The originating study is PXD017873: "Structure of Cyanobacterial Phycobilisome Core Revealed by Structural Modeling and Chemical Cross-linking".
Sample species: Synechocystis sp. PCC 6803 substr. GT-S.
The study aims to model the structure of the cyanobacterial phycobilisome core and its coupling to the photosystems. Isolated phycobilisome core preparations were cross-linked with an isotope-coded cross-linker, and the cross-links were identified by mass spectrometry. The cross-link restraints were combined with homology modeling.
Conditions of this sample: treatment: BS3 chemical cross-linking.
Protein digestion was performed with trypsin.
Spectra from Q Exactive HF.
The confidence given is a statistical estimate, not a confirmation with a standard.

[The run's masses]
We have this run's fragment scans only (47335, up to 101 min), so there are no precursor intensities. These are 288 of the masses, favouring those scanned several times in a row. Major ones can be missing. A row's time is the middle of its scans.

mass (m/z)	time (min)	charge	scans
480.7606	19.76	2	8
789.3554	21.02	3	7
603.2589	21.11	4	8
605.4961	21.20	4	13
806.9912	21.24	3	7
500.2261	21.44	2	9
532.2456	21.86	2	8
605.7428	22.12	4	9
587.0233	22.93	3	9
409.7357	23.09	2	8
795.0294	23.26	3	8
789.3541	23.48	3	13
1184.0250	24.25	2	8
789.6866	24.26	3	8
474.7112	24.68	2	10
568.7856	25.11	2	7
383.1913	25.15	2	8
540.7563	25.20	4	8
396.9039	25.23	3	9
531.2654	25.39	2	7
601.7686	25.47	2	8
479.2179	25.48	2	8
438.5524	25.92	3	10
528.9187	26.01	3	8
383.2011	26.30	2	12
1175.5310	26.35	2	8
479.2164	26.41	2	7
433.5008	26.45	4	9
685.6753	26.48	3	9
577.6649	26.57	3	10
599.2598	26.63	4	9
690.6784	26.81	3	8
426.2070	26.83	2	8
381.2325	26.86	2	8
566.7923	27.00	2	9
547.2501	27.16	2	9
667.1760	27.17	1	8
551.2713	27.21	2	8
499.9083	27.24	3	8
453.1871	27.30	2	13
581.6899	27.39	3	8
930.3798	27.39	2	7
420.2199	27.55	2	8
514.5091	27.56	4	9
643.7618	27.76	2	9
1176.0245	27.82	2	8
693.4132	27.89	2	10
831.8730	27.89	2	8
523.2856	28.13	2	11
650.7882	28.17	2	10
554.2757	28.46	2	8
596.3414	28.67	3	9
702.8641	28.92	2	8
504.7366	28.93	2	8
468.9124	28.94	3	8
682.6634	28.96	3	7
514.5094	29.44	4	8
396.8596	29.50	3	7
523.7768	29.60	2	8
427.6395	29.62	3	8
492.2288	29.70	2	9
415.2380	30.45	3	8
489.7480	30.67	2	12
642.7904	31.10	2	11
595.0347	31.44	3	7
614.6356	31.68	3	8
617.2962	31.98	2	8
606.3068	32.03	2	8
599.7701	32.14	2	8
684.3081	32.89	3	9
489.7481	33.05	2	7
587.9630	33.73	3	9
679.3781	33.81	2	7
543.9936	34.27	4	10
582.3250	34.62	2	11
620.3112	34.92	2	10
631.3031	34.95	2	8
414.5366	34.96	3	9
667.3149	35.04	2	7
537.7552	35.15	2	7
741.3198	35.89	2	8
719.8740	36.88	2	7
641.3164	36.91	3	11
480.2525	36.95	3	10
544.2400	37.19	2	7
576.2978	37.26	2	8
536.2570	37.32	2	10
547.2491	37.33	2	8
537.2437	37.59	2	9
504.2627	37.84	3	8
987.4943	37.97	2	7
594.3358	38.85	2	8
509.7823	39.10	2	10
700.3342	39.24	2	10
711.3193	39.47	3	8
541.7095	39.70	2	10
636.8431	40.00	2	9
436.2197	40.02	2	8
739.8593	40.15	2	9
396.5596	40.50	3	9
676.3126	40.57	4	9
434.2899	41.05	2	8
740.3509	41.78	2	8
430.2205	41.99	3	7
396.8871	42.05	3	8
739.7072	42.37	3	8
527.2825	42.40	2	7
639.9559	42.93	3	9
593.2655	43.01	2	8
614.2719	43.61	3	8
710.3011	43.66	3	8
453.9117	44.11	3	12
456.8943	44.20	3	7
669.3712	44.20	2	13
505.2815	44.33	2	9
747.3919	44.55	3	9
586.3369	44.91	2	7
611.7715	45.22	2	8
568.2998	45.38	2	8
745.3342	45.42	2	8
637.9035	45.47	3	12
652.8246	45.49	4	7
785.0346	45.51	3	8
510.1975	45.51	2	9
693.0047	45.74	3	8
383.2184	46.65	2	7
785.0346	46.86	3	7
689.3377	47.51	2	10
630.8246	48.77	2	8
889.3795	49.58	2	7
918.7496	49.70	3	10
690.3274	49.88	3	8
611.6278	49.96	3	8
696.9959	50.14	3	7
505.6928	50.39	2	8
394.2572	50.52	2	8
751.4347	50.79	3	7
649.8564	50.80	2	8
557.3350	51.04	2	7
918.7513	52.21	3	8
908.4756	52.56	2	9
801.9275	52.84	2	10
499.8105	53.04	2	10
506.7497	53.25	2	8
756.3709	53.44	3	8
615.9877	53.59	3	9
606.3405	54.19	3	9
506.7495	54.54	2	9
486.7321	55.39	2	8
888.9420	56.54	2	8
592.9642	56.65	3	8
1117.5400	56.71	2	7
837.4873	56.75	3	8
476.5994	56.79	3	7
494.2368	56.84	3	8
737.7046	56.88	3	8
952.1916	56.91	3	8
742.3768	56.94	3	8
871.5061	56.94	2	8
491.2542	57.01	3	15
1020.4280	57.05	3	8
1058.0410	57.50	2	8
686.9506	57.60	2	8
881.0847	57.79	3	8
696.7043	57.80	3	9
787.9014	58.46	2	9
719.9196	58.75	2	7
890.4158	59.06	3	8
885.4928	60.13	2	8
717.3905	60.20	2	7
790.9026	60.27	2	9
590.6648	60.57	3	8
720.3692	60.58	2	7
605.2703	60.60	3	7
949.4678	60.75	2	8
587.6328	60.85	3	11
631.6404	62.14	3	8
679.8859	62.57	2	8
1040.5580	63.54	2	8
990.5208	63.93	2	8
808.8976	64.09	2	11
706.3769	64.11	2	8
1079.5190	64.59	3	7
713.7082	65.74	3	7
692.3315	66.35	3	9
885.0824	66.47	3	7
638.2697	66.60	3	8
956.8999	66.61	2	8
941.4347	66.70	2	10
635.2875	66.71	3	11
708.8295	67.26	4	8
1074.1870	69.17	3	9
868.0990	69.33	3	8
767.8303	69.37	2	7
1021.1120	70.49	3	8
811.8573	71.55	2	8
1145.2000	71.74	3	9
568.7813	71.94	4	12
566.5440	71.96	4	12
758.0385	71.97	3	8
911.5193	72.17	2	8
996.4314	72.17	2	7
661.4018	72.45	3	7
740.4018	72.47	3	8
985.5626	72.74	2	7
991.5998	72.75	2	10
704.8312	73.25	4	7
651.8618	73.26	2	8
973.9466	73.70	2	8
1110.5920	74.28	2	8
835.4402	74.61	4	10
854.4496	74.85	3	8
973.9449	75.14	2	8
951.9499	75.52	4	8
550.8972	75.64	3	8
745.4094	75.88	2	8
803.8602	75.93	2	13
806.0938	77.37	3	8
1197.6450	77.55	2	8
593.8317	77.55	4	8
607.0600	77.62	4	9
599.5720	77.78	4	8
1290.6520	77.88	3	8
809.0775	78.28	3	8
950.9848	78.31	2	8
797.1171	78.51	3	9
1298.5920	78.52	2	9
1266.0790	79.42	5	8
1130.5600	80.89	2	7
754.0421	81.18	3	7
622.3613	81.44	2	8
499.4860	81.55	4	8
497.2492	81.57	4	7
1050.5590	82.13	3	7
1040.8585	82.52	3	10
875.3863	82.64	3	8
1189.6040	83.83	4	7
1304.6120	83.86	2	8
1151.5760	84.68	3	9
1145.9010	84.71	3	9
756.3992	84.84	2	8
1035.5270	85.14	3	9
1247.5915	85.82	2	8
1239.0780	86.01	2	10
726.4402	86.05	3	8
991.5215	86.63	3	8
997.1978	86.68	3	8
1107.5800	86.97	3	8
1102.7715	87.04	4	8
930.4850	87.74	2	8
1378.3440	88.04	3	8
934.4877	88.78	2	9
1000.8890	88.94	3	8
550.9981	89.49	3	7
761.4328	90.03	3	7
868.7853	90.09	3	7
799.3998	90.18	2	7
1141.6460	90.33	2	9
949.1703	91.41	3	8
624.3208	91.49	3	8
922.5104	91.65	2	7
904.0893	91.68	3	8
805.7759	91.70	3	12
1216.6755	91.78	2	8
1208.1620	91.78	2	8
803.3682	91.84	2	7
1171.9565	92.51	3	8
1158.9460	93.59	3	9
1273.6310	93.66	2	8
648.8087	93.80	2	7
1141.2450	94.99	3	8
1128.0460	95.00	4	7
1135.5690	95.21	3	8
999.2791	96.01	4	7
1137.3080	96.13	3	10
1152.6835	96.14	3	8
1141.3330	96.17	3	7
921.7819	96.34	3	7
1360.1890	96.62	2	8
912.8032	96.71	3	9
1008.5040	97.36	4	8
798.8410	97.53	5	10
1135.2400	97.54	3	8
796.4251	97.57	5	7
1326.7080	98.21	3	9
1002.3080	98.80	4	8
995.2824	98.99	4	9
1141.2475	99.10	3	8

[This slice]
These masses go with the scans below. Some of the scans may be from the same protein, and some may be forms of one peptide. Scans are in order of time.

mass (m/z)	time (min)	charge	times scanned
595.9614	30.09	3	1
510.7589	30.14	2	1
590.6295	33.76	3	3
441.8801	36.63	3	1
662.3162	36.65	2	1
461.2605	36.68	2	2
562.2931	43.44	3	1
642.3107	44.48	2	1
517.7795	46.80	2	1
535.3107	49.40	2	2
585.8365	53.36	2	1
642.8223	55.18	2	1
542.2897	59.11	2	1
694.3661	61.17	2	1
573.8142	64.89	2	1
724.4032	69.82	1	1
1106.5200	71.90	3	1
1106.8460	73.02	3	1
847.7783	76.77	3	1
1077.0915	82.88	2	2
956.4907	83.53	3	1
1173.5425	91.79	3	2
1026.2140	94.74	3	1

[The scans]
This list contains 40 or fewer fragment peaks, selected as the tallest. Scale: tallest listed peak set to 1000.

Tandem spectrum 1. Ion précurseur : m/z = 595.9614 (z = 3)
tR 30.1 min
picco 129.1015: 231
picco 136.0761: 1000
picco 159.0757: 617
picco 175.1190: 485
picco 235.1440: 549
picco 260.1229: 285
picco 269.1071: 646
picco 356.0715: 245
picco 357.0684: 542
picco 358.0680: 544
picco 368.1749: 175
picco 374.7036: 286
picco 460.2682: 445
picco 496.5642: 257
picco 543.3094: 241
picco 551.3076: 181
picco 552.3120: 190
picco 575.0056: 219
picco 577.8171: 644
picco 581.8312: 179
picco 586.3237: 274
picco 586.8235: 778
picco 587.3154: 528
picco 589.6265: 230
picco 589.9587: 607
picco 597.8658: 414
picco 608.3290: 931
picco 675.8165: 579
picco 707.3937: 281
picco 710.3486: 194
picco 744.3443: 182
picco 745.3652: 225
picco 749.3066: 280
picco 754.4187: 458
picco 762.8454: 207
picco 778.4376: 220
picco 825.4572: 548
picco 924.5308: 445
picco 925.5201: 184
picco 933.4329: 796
Candidate sequences:
1) VPM(ox)AASQGSYAVGPAHAR (prob. 90%)
Annotated peaks: Y immonium = 136.0761, y1 = 175.1190, y5 = 551.3076, precursor-H2O³⁺ = 589.9587, y6 = 608.3290, y7 = 707.3937, y8 = 778.4376

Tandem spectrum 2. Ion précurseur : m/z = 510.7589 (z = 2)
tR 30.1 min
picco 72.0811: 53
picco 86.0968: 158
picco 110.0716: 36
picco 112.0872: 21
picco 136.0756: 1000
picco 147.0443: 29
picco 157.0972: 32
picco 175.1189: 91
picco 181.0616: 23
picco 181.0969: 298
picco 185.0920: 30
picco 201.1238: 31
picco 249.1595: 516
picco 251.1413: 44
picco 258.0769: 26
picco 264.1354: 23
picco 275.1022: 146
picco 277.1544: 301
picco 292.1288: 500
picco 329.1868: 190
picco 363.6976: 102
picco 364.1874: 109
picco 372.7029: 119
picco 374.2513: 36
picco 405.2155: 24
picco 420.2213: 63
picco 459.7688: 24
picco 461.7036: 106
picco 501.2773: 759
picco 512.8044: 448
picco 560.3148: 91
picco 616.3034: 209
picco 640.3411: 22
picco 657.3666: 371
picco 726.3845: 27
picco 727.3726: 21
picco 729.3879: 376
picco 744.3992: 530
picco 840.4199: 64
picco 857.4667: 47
Candidate sequences:
1) YQIDPAASR (prob. 99%)
Annotated peaks: L/I immonium = 86.0968, R-NH3 immonium = 112.0872, Y immonium = 136.0756, y1 = 175.1189, y5²⁺ = 251.1413, a2 = 264.1354, b2-NH3 = 275.1022, b2 = 292.1288, b3 = 405.2155, y8-H2O²⁺ = 420.2213, y5 = 501.2773, y6 = 616.3034, y7 = 729.3879, y8-NH3 = 840.4199

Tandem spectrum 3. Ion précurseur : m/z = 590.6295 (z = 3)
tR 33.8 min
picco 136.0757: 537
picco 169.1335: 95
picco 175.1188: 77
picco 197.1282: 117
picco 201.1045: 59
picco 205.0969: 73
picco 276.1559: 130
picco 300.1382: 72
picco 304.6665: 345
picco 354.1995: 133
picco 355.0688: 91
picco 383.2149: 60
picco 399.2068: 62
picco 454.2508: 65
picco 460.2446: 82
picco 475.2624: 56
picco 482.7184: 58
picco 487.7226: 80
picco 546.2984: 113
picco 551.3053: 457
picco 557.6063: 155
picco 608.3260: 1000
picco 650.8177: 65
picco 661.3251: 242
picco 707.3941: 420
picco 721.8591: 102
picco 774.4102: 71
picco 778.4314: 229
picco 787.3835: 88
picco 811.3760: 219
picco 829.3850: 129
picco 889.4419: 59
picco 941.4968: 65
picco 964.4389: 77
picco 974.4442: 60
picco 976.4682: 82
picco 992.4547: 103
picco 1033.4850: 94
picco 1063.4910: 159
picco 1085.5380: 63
Compared with scan 1, the neutral mass is about 16.00 Da lighter. Shared peaks include that scan's y1, y5, y6, y7 and y8.
Candidate sequences:
1) VPMAASQGSYAVGPAHAR (prob. 99%)
Annotated peaks: Y immonium = 136.0757, a2 = 169.1335, y1 = 175.1188, b2 = 197.1282, y5²⁺ = 276.1559, int. PMA = 300.1382, y6²⁺ = 304.6665, y7²⁺ = 354.1995, y3 = 383.2149, b4 = 399.2068, y4 = 454.2508, y5 = 551.3053, y17³⁺ = 557.6063, y6 = 608.3260, y13²⁺ = 650.8177, y7 = 707.3941, y15²⁺ = 721.8591, y8 = 778.4314, y16²⁺ = 787.3835, b9-H2O = 811.3760, b9 = 829.3850, y9 = 941.4968, b10-H2O = 974.4442, b10 = 992.4547, b11 = 1063.4910, y11 = 1085.5380

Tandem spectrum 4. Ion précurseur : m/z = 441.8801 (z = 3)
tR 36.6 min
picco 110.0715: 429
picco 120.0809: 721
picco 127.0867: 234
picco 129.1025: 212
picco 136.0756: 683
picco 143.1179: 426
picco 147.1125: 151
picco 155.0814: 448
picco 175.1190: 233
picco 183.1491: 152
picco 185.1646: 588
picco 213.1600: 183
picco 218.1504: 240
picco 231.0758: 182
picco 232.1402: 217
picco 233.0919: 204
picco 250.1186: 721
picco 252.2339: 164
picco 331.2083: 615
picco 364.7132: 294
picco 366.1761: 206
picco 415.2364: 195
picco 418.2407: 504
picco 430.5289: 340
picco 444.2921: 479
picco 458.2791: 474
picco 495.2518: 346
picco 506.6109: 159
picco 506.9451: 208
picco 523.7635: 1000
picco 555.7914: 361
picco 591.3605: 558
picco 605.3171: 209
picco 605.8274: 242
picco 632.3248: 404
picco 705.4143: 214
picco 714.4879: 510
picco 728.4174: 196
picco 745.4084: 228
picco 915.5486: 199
Candidate sequences:
1) NYGC(cam)THFIVGR (prob. 99%)
Annotated peaks: H immonium = 110.0715, F immonium = 120.0809, Y immonium = 136.0756, y1 = 175.1190, int. IV-CO = 185.1646, int. IV = 213.1600, y2 = 232.1402, a2 = 250.1186, y3 = 331.2083, y6²⁺ = 364.7132, y7²⁺ = 415.2364, y4 = 444.2921, y8²⁺ = 495.2518, y9²⁺ = 523.7635, y5 = 591.3605, y6 = 728.4174

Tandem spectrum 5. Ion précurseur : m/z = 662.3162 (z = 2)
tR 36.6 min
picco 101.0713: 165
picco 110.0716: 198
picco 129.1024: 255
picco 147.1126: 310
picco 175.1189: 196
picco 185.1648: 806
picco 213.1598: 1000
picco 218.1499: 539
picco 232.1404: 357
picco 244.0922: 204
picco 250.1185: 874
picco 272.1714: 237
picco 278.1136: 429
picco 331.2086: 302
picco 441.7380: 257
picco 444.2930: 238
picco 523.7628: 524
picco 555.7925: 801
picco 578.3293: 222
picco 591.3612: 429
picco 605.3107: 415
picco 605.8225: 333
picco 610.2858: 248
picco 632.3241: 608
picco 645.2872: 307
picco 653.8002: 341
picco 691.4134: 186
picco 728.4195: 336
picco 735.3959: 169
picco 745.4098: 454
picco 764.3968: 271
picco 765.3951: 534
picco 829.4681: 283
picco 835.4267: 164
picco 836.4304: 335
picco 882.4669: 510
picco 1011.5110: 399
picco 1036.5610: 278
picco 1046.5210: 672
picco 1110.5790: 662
Same neutral mass as scan 4, in a different charge state and at about the same time. The peaks in common include scan 4's y1, y2, y3, y4, y5, y6 and y9²⁺.
Candidate sequences:
1) NYGC(cam)THFIVGR (prob. 99%)
Annotated peaks: H immonium = 110.0716, y1 = 175.1189, y2 = 232.1404, a2 = 250.1185, b2 = 278.1136, y3 = 331.2086, y4 = 444.2930, y9²⁺ = 523.7628, y5 = 591.3612, precursor-NH3²⁺ = 653.8002, y6 = 728.4195, y7 = 829.4681, y9 = 1046.5210

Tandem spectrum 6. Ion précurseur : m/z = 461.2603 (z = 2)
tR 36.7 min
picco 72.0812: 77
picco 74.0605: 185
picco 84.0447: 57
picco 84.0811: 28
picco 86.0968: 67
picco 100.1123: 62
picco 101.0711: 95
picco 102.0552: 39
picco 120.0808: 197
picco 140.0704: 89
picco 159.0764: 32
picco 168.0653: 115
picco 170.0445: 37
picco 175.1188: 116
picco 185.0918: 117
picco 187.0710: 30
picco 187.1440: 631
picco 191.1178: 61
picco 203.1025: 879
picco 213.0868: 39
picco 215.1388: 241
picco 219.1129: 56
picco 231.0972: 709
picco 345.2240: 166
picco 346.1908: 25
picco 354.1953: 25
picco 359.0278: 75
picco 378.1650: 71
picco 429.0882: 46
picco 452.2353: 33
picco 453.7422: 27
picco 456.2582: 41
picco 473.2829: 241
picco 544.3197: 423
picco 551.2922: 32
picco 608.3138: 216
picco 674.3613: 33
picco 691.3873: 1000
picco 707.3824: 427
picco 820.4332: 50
Candidate sequences:
1) TIVGFQTR (prob. 98%)
Annotated peaks: V immonium = 72.0812, a1 = 74.0605, Q-NH3 immonium = 84.0447, L/I immonium = 86.0968, Q immonium = 101.0711, F immonium = 120.0808, y1 = 175.1188, a2 = 187.1440, b2 = 215.1388, y6²⁺ = 354.1953, y4 = 551.2922, y5 = 608.3138, y6 = 707.3824

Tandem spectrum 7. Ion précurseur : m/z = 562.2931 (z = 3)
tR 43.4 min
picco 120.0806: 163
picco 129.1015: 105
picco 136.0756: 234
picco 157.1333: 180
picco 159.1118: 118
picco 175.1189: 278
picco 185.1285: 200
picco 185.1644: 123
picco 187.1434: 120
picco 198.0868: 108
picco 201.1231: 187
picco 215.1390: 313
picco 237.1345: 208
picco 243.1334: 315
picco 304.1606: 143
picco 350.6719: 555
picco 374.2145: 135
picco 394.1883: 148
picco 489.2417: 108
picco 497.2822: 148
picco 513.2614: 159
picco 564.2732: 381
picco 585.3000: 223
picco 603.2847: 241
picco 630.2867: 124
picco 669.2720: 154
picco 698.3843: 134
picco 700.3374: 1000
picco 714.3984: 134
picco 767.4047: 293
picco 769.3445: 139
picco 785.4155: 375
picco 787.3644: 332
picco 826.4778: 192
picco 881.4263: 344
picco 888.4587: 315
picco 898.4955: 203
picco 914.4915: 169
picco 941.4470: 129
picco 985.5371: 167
Candidate sequences:
1) ADRLEISLSPNDAQR (prob. 99%)
Annotated peaks: y1 = 175.1189, int. IS = 201.1231, int. LE-CO = 215.1390, int. LE = 243.1334, y6²⁺ = 350.6719, y3 = 374.2145, y7²⁺ = 394.1883, y4 = 489.2417, b5 = 585.3000, y5 = 603.2847, b6 = 698.3843, y6 = 700.3374, b7-H2O = 767.4047, b7 = 785.4155, y7 = 787.3644, b8 = 898.4955, b9 = 985.5371

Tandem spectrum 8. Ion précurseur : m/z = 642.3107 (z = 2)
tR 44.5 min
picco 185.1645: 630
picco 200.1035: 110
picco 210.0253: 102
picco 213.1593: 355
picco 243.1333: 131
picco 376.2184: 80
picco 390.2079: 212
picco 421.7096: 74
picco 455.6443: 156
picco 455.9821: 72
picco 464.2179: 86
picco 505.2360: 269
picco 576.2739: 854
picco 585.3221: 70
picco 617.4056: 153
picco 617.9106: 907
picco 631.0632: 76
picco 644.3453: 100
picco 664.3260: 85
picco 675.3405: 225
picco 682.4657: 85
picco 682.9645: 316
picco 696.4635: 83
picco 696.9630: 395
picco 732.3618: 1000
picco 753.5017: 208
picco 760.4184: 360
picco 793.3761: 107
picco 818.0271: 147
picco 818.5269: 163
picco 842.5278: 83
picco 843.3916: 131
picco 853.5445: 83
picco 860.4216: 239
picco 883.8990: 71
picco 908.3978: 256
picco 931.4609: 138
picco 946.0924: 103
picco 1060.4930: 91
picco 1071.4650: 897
Candidate sequences:
1) VQSTVDYDTQK (prob. 60%)
2) none of these (prob. 40%)
Annotated peaks: y3 = 376.2184, b7 = 793.3761, b8 = 908.3978

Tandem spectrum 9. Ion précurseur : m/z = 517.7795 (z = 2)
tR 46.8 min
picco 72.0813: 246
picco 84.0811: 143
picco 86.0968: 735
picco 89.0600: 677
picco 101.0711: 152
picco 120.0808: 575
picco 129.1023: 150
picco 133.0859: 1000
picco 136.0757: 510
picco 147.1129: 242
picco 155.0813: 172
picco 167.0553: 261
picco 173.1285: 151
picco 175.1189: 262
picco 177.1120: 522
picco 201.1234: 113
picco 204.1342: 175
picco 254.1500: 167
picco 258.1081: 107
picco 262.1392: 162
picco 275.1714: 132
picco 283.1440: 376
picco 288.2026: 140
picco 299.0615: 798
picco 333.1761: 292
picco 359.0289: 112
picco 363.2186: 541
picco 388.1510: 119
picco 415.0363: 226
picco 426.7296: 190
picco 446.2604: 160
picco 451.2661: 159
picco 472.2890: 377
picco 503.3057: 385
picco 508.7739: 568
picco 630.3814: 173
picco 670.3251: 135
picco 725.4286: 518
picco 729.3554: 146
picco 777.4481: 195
Candidate sequences:
1) QEFLAIADK (prob. 99%)
Annotated peaks: K-NH3 immonium = 84.0811, L/I immonium = 86.0968, a1 = 101.0711, F immonium = 120.0808, y1-H2O = 129.1023, y1 = 147.1129, b2 = 258.1081, y2 = 262.1392, y3 = 333.1761, b3-NH3 = 388.1510, y4 = 446.2604, precursor-H2O²⁺ = 508.7739, y6 = 630.3814, y7 = 777.4481

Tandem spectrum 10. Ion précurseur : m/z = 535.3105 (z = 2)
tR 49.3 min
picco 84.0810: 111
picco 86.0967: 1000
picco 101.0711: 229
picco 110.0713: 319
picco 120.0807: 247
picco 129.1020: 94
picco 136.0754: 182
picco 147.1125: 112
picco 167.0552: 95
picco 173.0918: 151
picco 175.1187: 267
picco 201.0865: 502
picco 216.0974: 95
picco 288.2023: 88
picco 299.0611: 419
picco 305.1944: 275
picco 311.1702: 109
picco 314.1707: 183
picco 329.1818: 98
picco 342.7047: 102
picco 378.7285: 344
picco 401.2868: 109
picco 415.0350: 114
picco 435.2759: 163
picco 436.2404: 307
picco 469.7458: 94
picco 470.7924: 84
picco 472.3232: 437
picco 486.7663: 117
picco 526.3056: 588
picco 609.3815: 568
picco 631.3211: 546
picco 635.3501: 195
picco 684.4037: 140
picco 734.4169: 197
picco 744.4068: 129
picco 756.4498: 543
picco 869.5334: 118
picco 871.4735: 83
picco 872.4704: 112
Candidate sequences:
1) EAIFHALIR (prob. 99%)
Annotated peaks: L/I immonium = 86.0967, H immonium = 110.0713, F immonium = 120.0807, a2 = 173.0918, y1 = 175.1187, b2 = 201.0865, y2 = 288.2023, y5²⁺ = 305.1944, b3 = 314.1707, y6²⁺ = 378.7285, y3 = 401.2868, y8²⁺ = 470.7924, y4 = 472.3232, precursor-H2O²⁺ = 526.3056, y5 = 609.3815, y6 = 756.4498, y7 = 869.5334

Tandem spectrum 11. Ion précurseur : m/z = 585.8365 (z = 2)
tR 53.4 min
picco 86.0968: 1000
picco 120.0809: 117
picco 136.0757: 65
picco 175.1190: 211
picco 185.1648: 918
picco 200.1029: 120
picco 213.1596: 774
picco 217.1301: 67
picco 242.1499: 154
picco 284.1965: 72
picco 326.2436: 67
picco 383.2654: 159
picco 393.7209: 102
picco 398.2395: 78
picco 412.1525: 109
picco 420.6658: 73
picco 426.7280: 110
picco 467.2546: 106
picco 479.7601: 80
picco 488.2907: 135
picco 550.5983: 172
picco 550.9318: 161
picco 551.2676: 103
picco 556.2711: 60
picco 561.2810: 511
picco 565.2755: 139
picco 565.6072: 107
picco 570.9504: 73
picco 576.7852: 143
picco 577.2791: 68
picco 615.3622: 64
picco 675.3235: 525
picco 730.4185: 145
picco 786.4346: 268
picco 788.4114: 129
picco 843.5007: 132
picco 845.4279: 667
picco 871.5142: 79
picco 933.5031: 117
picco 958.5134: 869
Candidate sequences:
1) VILGINPSAMR (prob. 99%)
Annotated peaks: L/I immonium = 86.0968, y1 = 175.1190, a2 = 185.1648, b2 = 213.1596, int. ILG = 284.1965, b3 = 326.2436, b4 = 383.2654, int. LGIN = 398.2395, y9²⁺ = 479.7601, y5 = 561.2810, y6 = 675.3235, y7 = 788.4114, y8 = 845.4279, y9 = 958.5134

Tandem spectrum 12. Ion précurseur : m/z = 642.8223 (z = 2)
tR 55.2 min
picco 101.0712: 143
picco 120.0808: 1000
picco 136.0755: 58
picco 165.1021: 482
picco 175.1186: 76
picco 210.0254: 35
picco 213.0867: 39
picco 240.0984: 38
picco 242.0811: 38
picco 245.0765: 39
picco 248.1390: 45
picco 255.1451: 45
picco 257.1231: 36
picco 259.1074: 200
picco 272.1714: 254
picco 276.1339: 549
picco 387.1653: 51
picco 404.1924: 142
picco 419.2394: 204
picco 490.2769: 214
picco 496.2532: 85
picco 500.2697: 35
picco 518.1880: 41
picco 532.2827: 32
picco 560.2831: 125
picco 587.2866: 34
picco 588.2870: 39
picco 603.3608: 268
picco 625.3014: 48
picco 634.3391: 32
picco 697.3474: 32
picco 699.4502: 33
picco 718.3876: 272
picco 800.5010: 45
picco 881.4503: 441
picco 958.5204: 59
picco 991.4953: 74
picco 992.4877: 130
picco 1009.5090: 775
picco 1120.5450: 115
Candidate sequences:
1) FQQYDLAFPR (prob. 99%)
Annotated peaks: Q immonium = 101.0712, F immonium = 120.0808, Y immonium = 136.0755, y1 = 175.1186, a2 = 248.1390, y2-NH3 = 255.1451, int. QQ = 257.1231, b2-NH3 = 259.1074, y2 = 272.1714, b2 = 276.1339, b3-NH3 = 387.1653, b3 = 404.1924, y3 = 419.2394, y4 = 490.2769, y8-H2O²⁺ = 496.2532, y9-H2O²⁺ = 560.2831, y5 = 603.3608, y6 = 718.3876, y7 = 881.4503, y8-H2O = 991.4953, y8-NH3 = 992.4877, y8 = 1009.5090, y9-NH3 = 1120.5450

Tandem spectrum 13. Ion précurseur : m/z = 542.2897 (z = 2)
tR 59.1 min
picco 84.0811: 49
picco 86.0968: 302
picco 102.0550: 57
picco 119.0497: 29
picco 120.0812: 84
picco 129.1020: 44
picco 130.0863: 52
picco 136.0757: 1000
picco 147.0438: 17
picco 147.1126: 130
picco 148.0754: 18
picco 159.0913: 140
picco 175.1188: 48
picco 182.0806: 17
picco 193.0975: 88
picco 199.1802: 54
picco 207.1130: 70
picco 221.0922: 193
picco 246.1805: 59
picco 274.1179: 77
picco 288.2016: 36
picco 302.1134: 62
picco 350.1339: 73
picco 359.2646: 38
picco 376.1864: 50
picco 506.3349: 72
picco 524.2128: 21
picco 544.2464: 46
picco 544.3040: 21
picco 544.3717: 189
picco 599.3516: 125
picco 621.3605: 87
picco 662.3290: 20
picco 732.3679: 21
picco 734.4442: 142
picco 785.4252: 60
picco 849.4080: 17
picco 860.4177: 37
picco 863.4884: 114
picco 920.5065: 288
Candidate sequences:
1) YGEIDFLVK (prob. 99%)
Annotated peaks: K-NH3 immonium = 84.0811, L/I immonium = 86.0968, E immonium = 102.0550, F immonium = 120.0812, y1-H2O = 129.1020, y1-NH3 = 130.0863, Y immonium = 136.0757, y1 = 147.1126, a2 = 193.0975, b2 = 221.0922, y2 = 246.1805, b3 = 350.1339, y3 = 359.2646, int. IDF = 376.1864, y4 = 506.3349, y5 = 621.3605, y6 = 734.4442, y7 = 863.4884, y8 = 920.5065

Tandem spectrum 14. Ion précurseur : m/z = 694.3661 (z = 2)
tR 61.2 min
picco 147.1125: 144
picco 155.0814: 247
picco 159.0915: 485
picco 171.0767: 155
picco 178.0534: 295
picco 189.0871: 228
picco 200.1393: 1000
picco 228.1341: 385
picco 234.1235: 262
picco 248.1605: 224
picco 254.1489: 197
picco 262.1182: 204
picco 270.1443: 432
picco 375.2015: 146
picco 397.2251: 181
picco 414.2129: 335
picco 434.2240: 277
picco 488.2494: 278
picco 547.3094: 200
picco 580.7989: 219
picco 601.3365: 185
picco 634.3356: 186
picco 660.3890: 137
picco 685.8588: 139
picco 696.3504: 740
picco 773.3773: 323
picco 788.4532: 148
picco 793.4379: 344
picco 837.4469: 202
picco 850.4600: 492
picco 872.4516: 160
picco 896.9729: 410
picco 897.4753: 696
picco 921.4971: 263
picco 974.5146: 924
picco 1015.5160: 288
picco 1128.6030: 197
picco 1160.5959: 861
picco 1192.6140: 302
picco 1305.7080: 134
Candidate sequences:
1) NLWGEQLIADTK (prob. 99%)
Annotated peaks: y1 = 147.1125, W immonium = 159.0915, a2 = 200.1393, b2 = 228.1341, y2 = 248.1605, b3 = 414.2129, y4 = 434.2240, y5 = 547.3094, y10²⁺ = 580.7989, y6 = 660.3890, y7 = 788.4532, y9 = 974.5146, y10 = 1160.5959

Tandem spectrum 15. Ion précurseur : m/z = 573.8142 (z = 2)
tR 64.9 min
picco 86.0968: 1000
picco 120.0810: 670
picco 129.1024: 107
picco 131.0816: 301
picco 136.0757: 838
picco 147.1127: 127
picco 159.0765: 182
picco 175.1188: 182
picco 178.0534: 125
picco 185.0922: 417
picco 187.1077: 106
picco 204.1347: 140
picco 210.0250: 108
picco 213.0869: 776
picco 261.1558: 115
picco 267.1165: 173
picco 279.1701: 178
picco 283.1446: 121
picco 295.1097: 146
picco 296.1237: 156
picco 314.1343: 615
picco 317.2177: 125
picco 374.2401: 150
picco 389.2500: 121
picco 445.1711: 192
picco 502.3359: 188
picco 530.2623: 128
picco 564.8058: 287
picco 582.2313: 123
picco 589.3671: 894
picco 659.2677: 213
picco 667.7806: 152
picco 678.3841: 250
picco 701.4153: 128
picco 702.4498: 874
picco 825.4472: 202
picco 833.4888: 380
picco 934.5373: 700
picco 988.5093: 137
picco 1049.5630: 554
Candidate sequences:
1) PDTMLSLLTR (prob. 99%)
Annotated peaks: L/I immonium = 86.0968, y1 = 175.1188, a2 = 185.0922, b2 = 213.0869, b3-H2O = 296.1237, b3 = 314.1343, y3 = 389.2500, b4 = 445.1711, y4 = 502.3359, precursor-H2O²⁺ = 564.8058, y5 = 589.3671, y6 = 702.4498, y7 = 833.4888, y8 = 934.5373, y9 = 1049.5630

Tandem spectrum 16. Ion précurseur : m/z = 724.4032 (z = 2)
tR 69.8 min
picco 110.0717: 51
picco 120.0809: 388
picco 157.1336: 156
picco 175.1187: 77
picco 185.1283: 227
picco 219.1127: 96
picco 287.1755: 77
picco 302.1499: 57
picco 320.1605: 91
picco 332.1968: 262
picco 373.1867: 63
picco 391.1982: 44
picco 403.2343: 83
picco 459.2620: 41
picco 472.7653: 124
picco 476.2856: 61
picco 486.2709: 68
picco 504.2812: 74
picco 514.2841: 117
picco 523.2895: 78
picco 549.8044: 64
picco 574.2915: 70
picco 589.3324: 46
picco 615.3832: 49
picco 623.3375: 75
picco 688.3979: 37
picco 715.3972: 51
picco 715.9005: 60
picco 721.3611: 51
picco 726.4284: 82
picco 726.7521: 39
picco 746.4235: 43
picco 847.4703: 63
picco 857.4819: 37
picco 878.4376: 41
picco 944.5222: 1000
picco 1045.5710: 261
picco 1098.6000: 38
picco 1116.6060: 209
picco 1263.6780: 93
Candidate sequences:
1) ALFATPTMVEVLR (prob. 99%)
Annotated peaks: F immonium = 120.0809, a2 = 157.1336, y1 = 175.1187, b2 = 185.1283, int. FA = 219.1127, int. FAT-H2O = 302.1499, int. FAT = 320.1605, b3 = 332.1968, b4 = 403.2343, y8²⁺ = 472.7653, a5 = 476.2856, b5-H2O = 486.2709, b5 = 504.2812, y9-H2O²⁺ = 514.2841, y9²⁺ = 523.2895, y10-H2O²⁺ = 549.8044, y5 = 615.3832, y11-H2O²⁺ = 623.3375, precursor-H2O²⁺ = 715.3972, precursor-H2O²⁺ isotope = 715.9005, y6 = 746.4235, y7 = 847.4703, y8 = 944.5222, y9 = 1045.5710, y10-H2O = 1098.6000, y10 = 1116.6060, y11 = 1263.6780

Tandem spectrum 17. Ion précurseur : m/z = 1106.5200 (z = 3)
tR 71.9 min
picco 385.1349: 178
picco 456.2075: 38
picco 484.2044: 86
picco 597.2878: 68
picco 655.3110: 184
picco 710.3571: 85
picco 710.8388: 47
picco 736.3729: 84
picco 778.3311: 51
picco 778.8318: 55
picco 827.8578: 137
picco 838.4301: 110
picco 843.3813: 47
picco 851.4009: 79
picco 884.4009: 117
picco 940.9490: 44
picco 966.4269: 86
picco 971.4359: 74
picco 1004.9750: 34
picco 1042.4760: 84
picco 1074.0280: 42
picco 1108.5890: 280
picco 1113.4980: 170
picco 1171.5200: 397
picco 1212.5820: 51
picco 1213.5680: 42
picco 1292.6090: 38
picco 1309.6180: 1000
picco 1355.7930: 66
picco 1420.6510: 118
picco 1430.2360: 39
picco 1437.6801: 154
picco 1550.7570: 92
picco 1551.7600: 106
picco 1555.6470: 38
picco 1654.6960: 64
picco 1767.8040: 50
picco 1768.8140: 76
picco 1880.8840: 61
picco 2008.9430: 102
Candidate sequences:
1) IYHWDGAGAAEPGDDVLLQPVFDDNGNYIR (prob. 90%)
Annotated peaks: int. PGDD = 385.1349, int. PGDDV = 484.2044, int. PGDDVL = 597.2878, y11²⁺ = 655.3110, y12-NH3²⁺ = 710.8388, y6 = 736.3729, b15²⁺ = 778.3311, b15²⁺ isotope = 778.8318, b16²⁺ = 827.8578, b7 = 843.3813, y7 = 851.4009, b17²⁺ = 884.4009, b18²⁺ = 940.9490, y8 = 966.4269, b9 = 971.4359, b19²⁺ = 1004.9750, b10 = 1042.4760, y19²⁺ = 1074.0280, y9 = 1113.4980, b11 = 1171.5200, y10 = 1212.5820, y11-NH3 = 1292.6090, y11 = 1309.6180, y12-NH3 = 1420.6510, y12 = 1437.6801, y13 = 1550.7570, y13 isotope = 1551.7600, b15 = 1555.6470, b16 = 1654.6960, b17 = 1767.8040, b17 isotope = 1768.8140, b18 = 1880.8840, b19 = 2008.9430

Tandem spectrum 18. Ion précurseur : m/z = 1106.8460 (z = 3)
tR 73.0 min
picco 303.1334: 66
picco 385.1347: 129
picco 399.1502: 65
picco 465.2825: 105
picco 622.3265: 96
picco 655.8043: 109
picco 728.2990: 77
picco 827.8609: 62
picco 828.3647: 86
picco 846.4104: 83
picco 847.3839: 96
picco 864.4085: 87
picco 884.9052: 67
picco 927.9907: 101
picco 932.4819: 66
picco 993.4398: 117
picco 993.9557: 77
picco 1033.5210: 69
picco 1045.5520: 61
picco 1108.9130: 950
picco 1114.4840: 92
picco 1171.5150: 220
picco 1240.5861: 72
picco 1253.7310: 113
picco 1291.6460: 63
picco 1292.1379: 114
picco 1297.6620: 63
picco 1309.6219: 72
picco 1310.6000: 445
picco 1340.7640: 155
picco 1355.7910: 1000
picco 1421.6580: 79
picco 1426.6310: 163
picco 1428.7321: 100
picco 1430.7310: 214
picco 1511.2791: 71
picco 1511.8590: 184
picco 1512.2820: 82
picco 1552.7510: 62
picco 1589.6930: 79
Against scan 17, the neutral mass is about 0.98 Da heavier. Recurring here: that scan's b11 and b16²⁺. Shifted by that mass, divided by the ion's charge: that scan's y9 to 1114.4840, y11 to 1310.6000, y11²⁺ to 655.8043.
Candidate sequences:
1) IYHWDGAGAAEPGDDVLLQPVFDDN(deam)GNYIR (prob. 55%)
2) none of these (prob. 45%)
Annotated peaks: y5 = 622.3265, y11²⁺ = 655.8043, b16²⁺ = 827.8609, b16²⁺ isotope = 828.3647, y9 = 1114.4840, b11 = 1171.5150, y11 = 1310.6000

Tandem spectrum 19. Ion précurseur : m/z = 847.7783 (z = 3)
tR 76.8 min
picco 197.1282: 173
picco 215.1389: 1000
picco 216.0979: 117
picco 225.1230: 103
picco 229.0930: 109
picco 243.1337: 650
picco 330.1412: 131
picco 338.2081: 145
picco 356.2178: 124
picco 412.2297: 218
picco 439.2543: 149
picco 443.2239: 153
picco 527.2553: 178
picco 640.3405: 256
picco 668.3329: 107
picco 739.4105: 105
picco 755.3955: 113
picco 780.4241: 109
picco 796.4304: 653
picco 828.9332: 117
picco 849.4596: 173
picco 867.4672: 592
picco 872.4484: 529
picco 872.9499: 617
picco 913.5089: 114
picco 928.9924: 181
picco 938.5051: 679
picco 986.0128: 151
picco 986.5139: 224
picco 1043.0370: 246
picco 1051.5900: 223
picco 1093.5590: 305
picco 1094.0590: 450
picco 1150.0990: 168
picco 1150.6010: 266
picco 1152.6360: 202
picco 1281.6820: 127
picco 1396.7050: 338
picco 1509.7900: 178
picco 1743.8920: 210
Candidate sequences:
1) EILTNNISFIDETLAAGVIDHQK (prob. 99%)
Annotated peaks: a2 = 215.1389, int. TN = 216.0979, b2-H2O = 225.1230, int. NN = 229.0930, b2 = 243.1337, int. TNN = 330.1412, b3-H2O = 338.2081, b3 = 356.2178, y3 = 412.2297, b4-H2O = 439.2543, int. LTNN = 443.2239, y4 = 527.2553, y5 = 640.3405, y6 = 739.4105, y14²⁺ = 755.3955, b7-H2O = 780.4241, y7 = 796.4304, y15²⁺ = 828.9332, y8-H2O = 849.4596, y8 = 867.4672, y16²⁺ = 872.4484, y16²⁺ isotope = 872.9499, y17²⁺ = 928.9924, y9 = 938.5051, y18²⁺ = 986.0128, y18²⁺ isotope = 986.5139, y19²⁺ = 1043.0370, y10 = 1051.5900, y20²⁺ = 1093.5590, y20²⁺ isotope = 1094.0590, y21²⁺ = 1150.0990, y21²⁺ isotope = 1150.6010, y11 = 1152.6360, y12 = 1281.6820, y13 = 1396.7050, y14 = 1509.7900, y16 = 1743.8920

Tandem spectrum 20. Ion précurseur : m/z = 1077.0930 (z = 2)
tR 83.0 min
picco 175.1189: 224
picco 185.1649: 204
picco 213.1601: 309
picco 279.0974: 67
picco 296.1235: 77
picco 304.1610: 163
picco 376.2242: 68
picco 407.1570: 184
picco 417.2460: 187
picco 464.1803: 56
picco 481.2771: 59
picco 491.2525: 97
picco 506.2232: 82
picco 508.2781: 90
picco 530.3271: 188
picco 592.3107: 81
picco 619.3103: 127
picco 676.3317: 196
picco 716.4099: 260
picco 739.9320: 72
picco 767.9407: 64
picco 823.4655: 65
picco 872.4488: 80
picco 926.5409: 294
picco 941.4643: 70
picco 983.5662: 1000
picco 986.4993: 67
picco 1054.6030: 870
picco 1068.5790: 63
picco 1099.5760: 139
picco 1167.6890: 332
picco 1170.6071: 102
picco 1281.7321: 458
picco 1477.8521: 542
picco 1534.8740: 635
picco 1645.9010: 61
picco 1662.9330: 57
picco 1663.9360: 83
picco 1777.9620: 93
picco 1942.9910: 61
Candidate sequences:
1) VIYDQGPVNLAGPIWLLER (prob. 99%)
Annotated peaks: y1 = 175.1189, a2 = 185.1649, b2 = 213.1601, int. YD = 279.0974, y2 = 304.1610, b3 = 376.2242, int. YDQ = 407.1570, y3 = 417.2460, int. YDQG = 464.1803, b4 = 491.2525, y4 = 530.3271, b5 = 619.3103, b6 = 676.3317, y5 = 716.4099, y14²⁺ = 767.9407, b8 = 872.4488, y7 = 926.5409, y8 = 983.5662, b9 = 986.4993, y9 = 1054.6030, precursor-NH3²⁺ = 1068.5790, b10 = 1099.5760, y10 = 1167.6890, b11 = 1170.6071, y11 = 1281.7321, y13 = 1477.8521, y14 = 1534.8740, y15-NH3 = 1645.9010, y15 = 1662.9330, y15 isotope = 1663.9360, y16 = 1777.9620

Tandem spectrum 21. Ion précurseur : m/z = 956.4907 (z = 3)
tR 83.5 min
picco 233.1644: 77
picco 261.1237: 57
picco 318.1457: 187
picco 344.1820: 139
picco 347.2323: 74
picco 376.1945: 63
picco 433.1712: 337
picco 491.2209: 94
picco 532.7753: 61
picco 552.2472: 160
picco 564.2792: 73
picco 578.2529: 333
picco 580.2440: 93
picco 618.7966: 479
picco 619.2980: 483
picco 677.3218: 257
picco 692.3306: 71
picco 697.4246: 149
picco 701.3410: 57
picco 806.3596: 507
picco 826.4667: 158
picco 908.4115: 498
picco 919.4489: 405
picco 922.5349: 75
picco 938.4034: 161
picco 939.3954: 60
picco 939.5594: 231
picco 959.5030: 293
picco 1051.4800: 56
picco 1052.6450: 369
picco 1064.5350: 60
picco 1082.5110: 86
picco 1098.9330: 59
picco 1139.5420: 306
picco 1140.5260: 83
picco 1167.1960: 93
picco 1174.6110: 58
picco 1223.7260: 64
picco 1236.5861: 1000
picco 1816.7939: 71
Candidate sequences:
1) VGSIIQVELLPYGDFPGYIEVSDNSR (prob. 99%)
Annotated peaks: int. PY = 261.1237, int. PYG = 318.1457, y3 = 376.1945, int. PYGD = 433.1712, y4 = 491.2209, y5 = 578.2529, int. PYGDF = 580.2440, y11²⁺ = 618.7966, y11²⁺ isotope = 619.2980, y6 = 677.3218, y12²⁺ = 692.3306, b7 = 697.4246, y7 = 806.3596, b8 = 826.4667, y16²⁺ = 908.4115, y8 = 919.4489, b9 = 939.5594, b10 = 1052.6450, y9 = 1082.5110, y10 = 1139.5420, y11 = 1236.5861

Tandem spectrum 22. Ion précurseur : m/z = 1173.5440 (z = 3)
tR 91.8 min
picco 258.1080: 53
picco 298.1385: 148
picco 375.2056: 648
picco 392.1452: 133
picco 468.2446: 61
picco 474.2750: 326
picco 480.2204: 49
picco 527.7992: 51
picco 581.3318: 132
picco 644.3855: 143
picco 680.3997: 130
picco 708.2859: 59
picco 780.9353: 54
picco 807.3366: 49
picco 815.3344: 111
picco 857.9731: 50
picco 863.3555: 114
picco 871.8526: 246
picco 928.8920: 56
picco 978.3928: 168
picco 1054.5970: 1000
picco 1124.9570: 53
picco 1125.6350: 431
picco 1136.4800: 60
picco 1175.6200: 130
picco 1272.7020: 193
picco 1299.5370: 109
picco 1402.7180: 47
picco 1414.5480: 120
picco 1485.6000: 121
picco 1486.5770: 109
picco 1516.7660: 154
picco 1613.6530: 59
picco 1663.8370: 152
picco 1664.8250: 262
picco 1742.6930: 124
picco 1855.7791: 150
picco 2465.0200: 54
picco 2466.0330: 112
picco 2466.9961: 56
Candidate sequences:
1) DHAGVGDYYGTYDAQEIFDEFAPEALGIVPMK (prob. 99%)
Annotated peaks: int. QE = 258.1080, int. APE = 298.1385, y3 = 375.2056, int. FDE = 392.1452, int. PEALG = 468.2446, y4 = 474.2750, b5 = 480.2204, y10²⁺ = 527.7992, int. PEALGI = 581.3318, y6 = 644.3855, b15²⁺ = 807.3366, b8 = 815.3344, b16²⁺ = 871.8526, b9 = 978.3928, y10 = 1054.5970, y11 = 1125.6350, b11 = 1136.4800, y12 = 1272.7020, b12 = 1299.5370, b13 = 1414.5480, b14 = 1485.6000, y14 = 1516.7660, b15 = 1613.6530, y15 = 1663.8370, b16 = 1742.6930, b17 = 1855.7791, b22 = 2465.0200, b22 isotope = 2466.0330

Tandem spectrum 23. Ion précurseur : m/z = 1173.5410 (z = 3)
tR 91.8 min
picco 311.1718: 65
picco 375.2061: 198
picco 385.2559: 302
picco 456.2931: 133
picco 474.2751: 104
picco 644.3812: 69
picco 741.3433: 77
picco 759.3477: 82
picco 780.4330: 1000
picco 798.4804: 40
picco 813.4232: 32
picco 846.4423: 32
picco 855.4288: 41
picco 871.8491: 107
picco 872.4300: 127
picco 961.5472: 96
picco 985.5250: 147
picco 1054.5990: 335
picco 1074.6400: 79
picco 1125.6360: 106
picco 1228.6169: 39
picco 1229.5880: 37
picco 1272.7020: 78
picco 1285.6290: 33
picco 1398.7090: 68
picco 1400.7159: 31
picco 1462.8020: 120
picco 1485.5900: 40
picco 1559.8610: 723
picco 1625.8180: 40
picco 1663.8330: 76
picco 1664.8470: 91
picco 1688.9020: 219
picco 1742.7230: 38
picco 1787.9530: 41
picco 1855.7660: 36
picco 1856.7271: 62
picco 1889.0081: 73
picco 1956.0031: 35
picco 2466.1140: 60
The same precursor as scan 22 and at about the same time. Recurring here: scan 22's b17, y3, y4, y6, y10, y11, y12 and y15.
Candidate sequences:
1) DHAGVGDYYGTYDAQEIFDEFAPEALGIVPMK (prob. 90%)
Annotated peaks: y3 = 375.2061, y4 = 474.2751, y6 = 644.3812, b16²⁺ = 871.8491, y10 = 1054.5990, y11 = 1125.6360, y12 = 1272.7020, b14 = 1485.5900, y15 = 1663.8330, y15 isotope = 1664.8470, b17 = 1855.7660
Probable second peptide in the scan: LSQEATELINEGINLTVEPPQYLYTQLAPLR (3+, m/z 1171.95): y3 = 385.2559, y4 = 456.2931, b7 = 759.3477, y7 = 798.4804, b8 = 872.4300, y8 = 961.5472, b9 = 985.5250, b12 = 1285.6290, b13 = 1398.7090, y12 = 1462.8020, y13 = 1559.8610, y14 = 1688.9020, y16 = 1889.0081

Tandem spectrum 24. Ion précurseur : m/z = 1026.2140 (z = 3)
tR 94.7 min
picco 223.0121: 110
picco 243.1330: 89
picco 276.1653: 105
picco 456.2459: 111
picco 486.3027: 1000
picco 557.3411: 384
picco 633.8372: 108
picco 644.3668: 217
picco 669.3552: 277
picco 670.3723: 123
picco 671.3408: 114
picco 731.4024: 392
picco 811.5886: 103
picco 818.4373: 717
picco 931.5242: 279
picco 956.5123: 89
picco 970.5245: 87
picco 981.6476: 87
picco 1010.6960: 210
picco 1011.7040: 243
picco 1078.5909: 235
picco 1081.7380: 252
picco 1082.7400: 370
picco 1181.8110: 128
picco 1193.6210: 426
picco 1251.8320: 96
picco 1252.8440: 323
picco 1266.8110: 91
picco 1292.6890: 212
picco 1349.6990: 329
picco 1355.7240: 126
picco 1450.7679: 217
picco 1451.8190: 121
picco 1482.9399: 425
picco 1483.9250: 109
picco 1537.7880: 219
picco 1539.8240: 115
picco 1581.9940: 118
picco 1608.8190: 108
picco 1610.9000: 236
Candidate sequences:
1) IEASGNVTLANLTAIASTGVDFISSSAPITR (prob. 99%)
Annotated peaks: b2 = 243.1330, y2 = 276.1653, y4 = 486.3027, y5 = 557.3411, y6 = 644.3668, b7 = 671.3408, y7 = 731.4024, y8 = 818.4373, y9 = 931.5242, b10 = 956.5123, y10 = 1078.5909, y11 = 1193.6210, y12 = 1292.6890, y13 = 1349.6990, b14 = 1355.7240, y14 = 1450.7679, y15 = 1537.7880, b16 = 1539.8240, y16 = 1608.8190

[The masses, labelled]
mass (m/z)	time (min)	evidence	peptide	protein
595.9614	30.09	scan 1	VPM(ox)AASQGSYAVGPAHAR	Slr0708 protein (Q55972)
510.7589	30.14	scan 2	YQIDPAASR	sat
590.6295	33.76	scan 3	VPMAASQGSYAVGPAHAR	Slr0708 protein (Q55972)
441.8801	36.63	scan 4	NYGC(cam)THFIVGR	sat
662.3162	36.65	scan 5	NYGC(cam)THFIVGR	sat
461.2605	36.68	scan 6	TIVGFQTR	sat
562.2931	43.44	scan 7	ADRLEISLSPNDAQR	ribC
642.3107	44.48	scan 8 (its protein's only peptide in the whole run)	VQSTVDYDTQK (uncertain)	mrcA, if the peptide is right (rests on one peptide)
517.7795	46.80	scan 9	QEFLAIADK	sat
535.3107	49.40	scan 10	EAIFHALIR	sat
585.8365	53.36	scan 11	VILGINPSAMR	sat
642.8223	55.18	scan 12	FQQYDLAFPR	Sll0837 protein (P73762)
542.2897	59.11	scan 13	YGEIDFLVK	Sll0837 protein (P73762)
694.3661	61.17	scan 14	NLWGEQLIADTK	Sll0837 protein (P73762)
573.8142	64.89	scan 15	PDTMLSLLTR	Slr0708 protein (Q55972)
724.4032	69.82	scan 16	ALFATPTMVEVLR	Sll0837 protein (P73762)
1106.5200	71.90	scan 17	IYHWDGAGAAEPGDDVLLQPVFDDNGNYIR	Sll1338 protein (P74534)
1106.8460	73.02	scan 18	IYHWDGAGAAEPGDDVLLQPVFDDN(deam)GNYIR (uncertain)	Sll1338 protein (P74534), if the peptide is right
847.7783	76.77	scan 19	EILTNNISFIDETLAAGVIDHQK	Slr0708 protein (Q55972)
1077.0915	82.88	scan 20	VIYDQGPVNLAGPIWLLER	sat
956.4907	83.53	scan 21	VGSIIQVELLPYGDFPGYIEVSDNSR	Sll1338 protein (P74534)
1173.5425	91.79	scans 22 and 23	DHAGVGDYYGTYDAQEIFDEFAPEALGIVPMK	sat
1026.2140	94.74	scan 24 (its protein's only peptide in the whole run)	IEASGNVTLANLTAIASTGVDFISSSAPITR	nadC (rests on one peptide)

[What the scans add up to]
- Scans 1, 3, 15 and 19: 3 peptides of Slr0708 protein (slr0708, Q55972). These scans cover residues 178-200, 290-299 and 338-355 of its 402 residues.
- Scans 2, 4, 5, 6, 9, 10, 11, 20, 22 and 23: 8 peptides of Sulfate adenylyltransferase (sat, P74241). These scans cover residues 26-34, 148-166, 175-183, 193-200, 257-267, 273-281 and 283-325 of its 390 residues.
- Scans 12, 13, 14 and 16: 4 peptides of Sll0837 protein (sll0837, P73762). These scans cover residues 62-71 and 252-285 of its 294 residues.
- Scans 17 and 21: 2 peptides of Sll1338 protein (sll1338, P74534). These scans cover residues 68-123 of its 187 residues. Scan 18 may belong here too.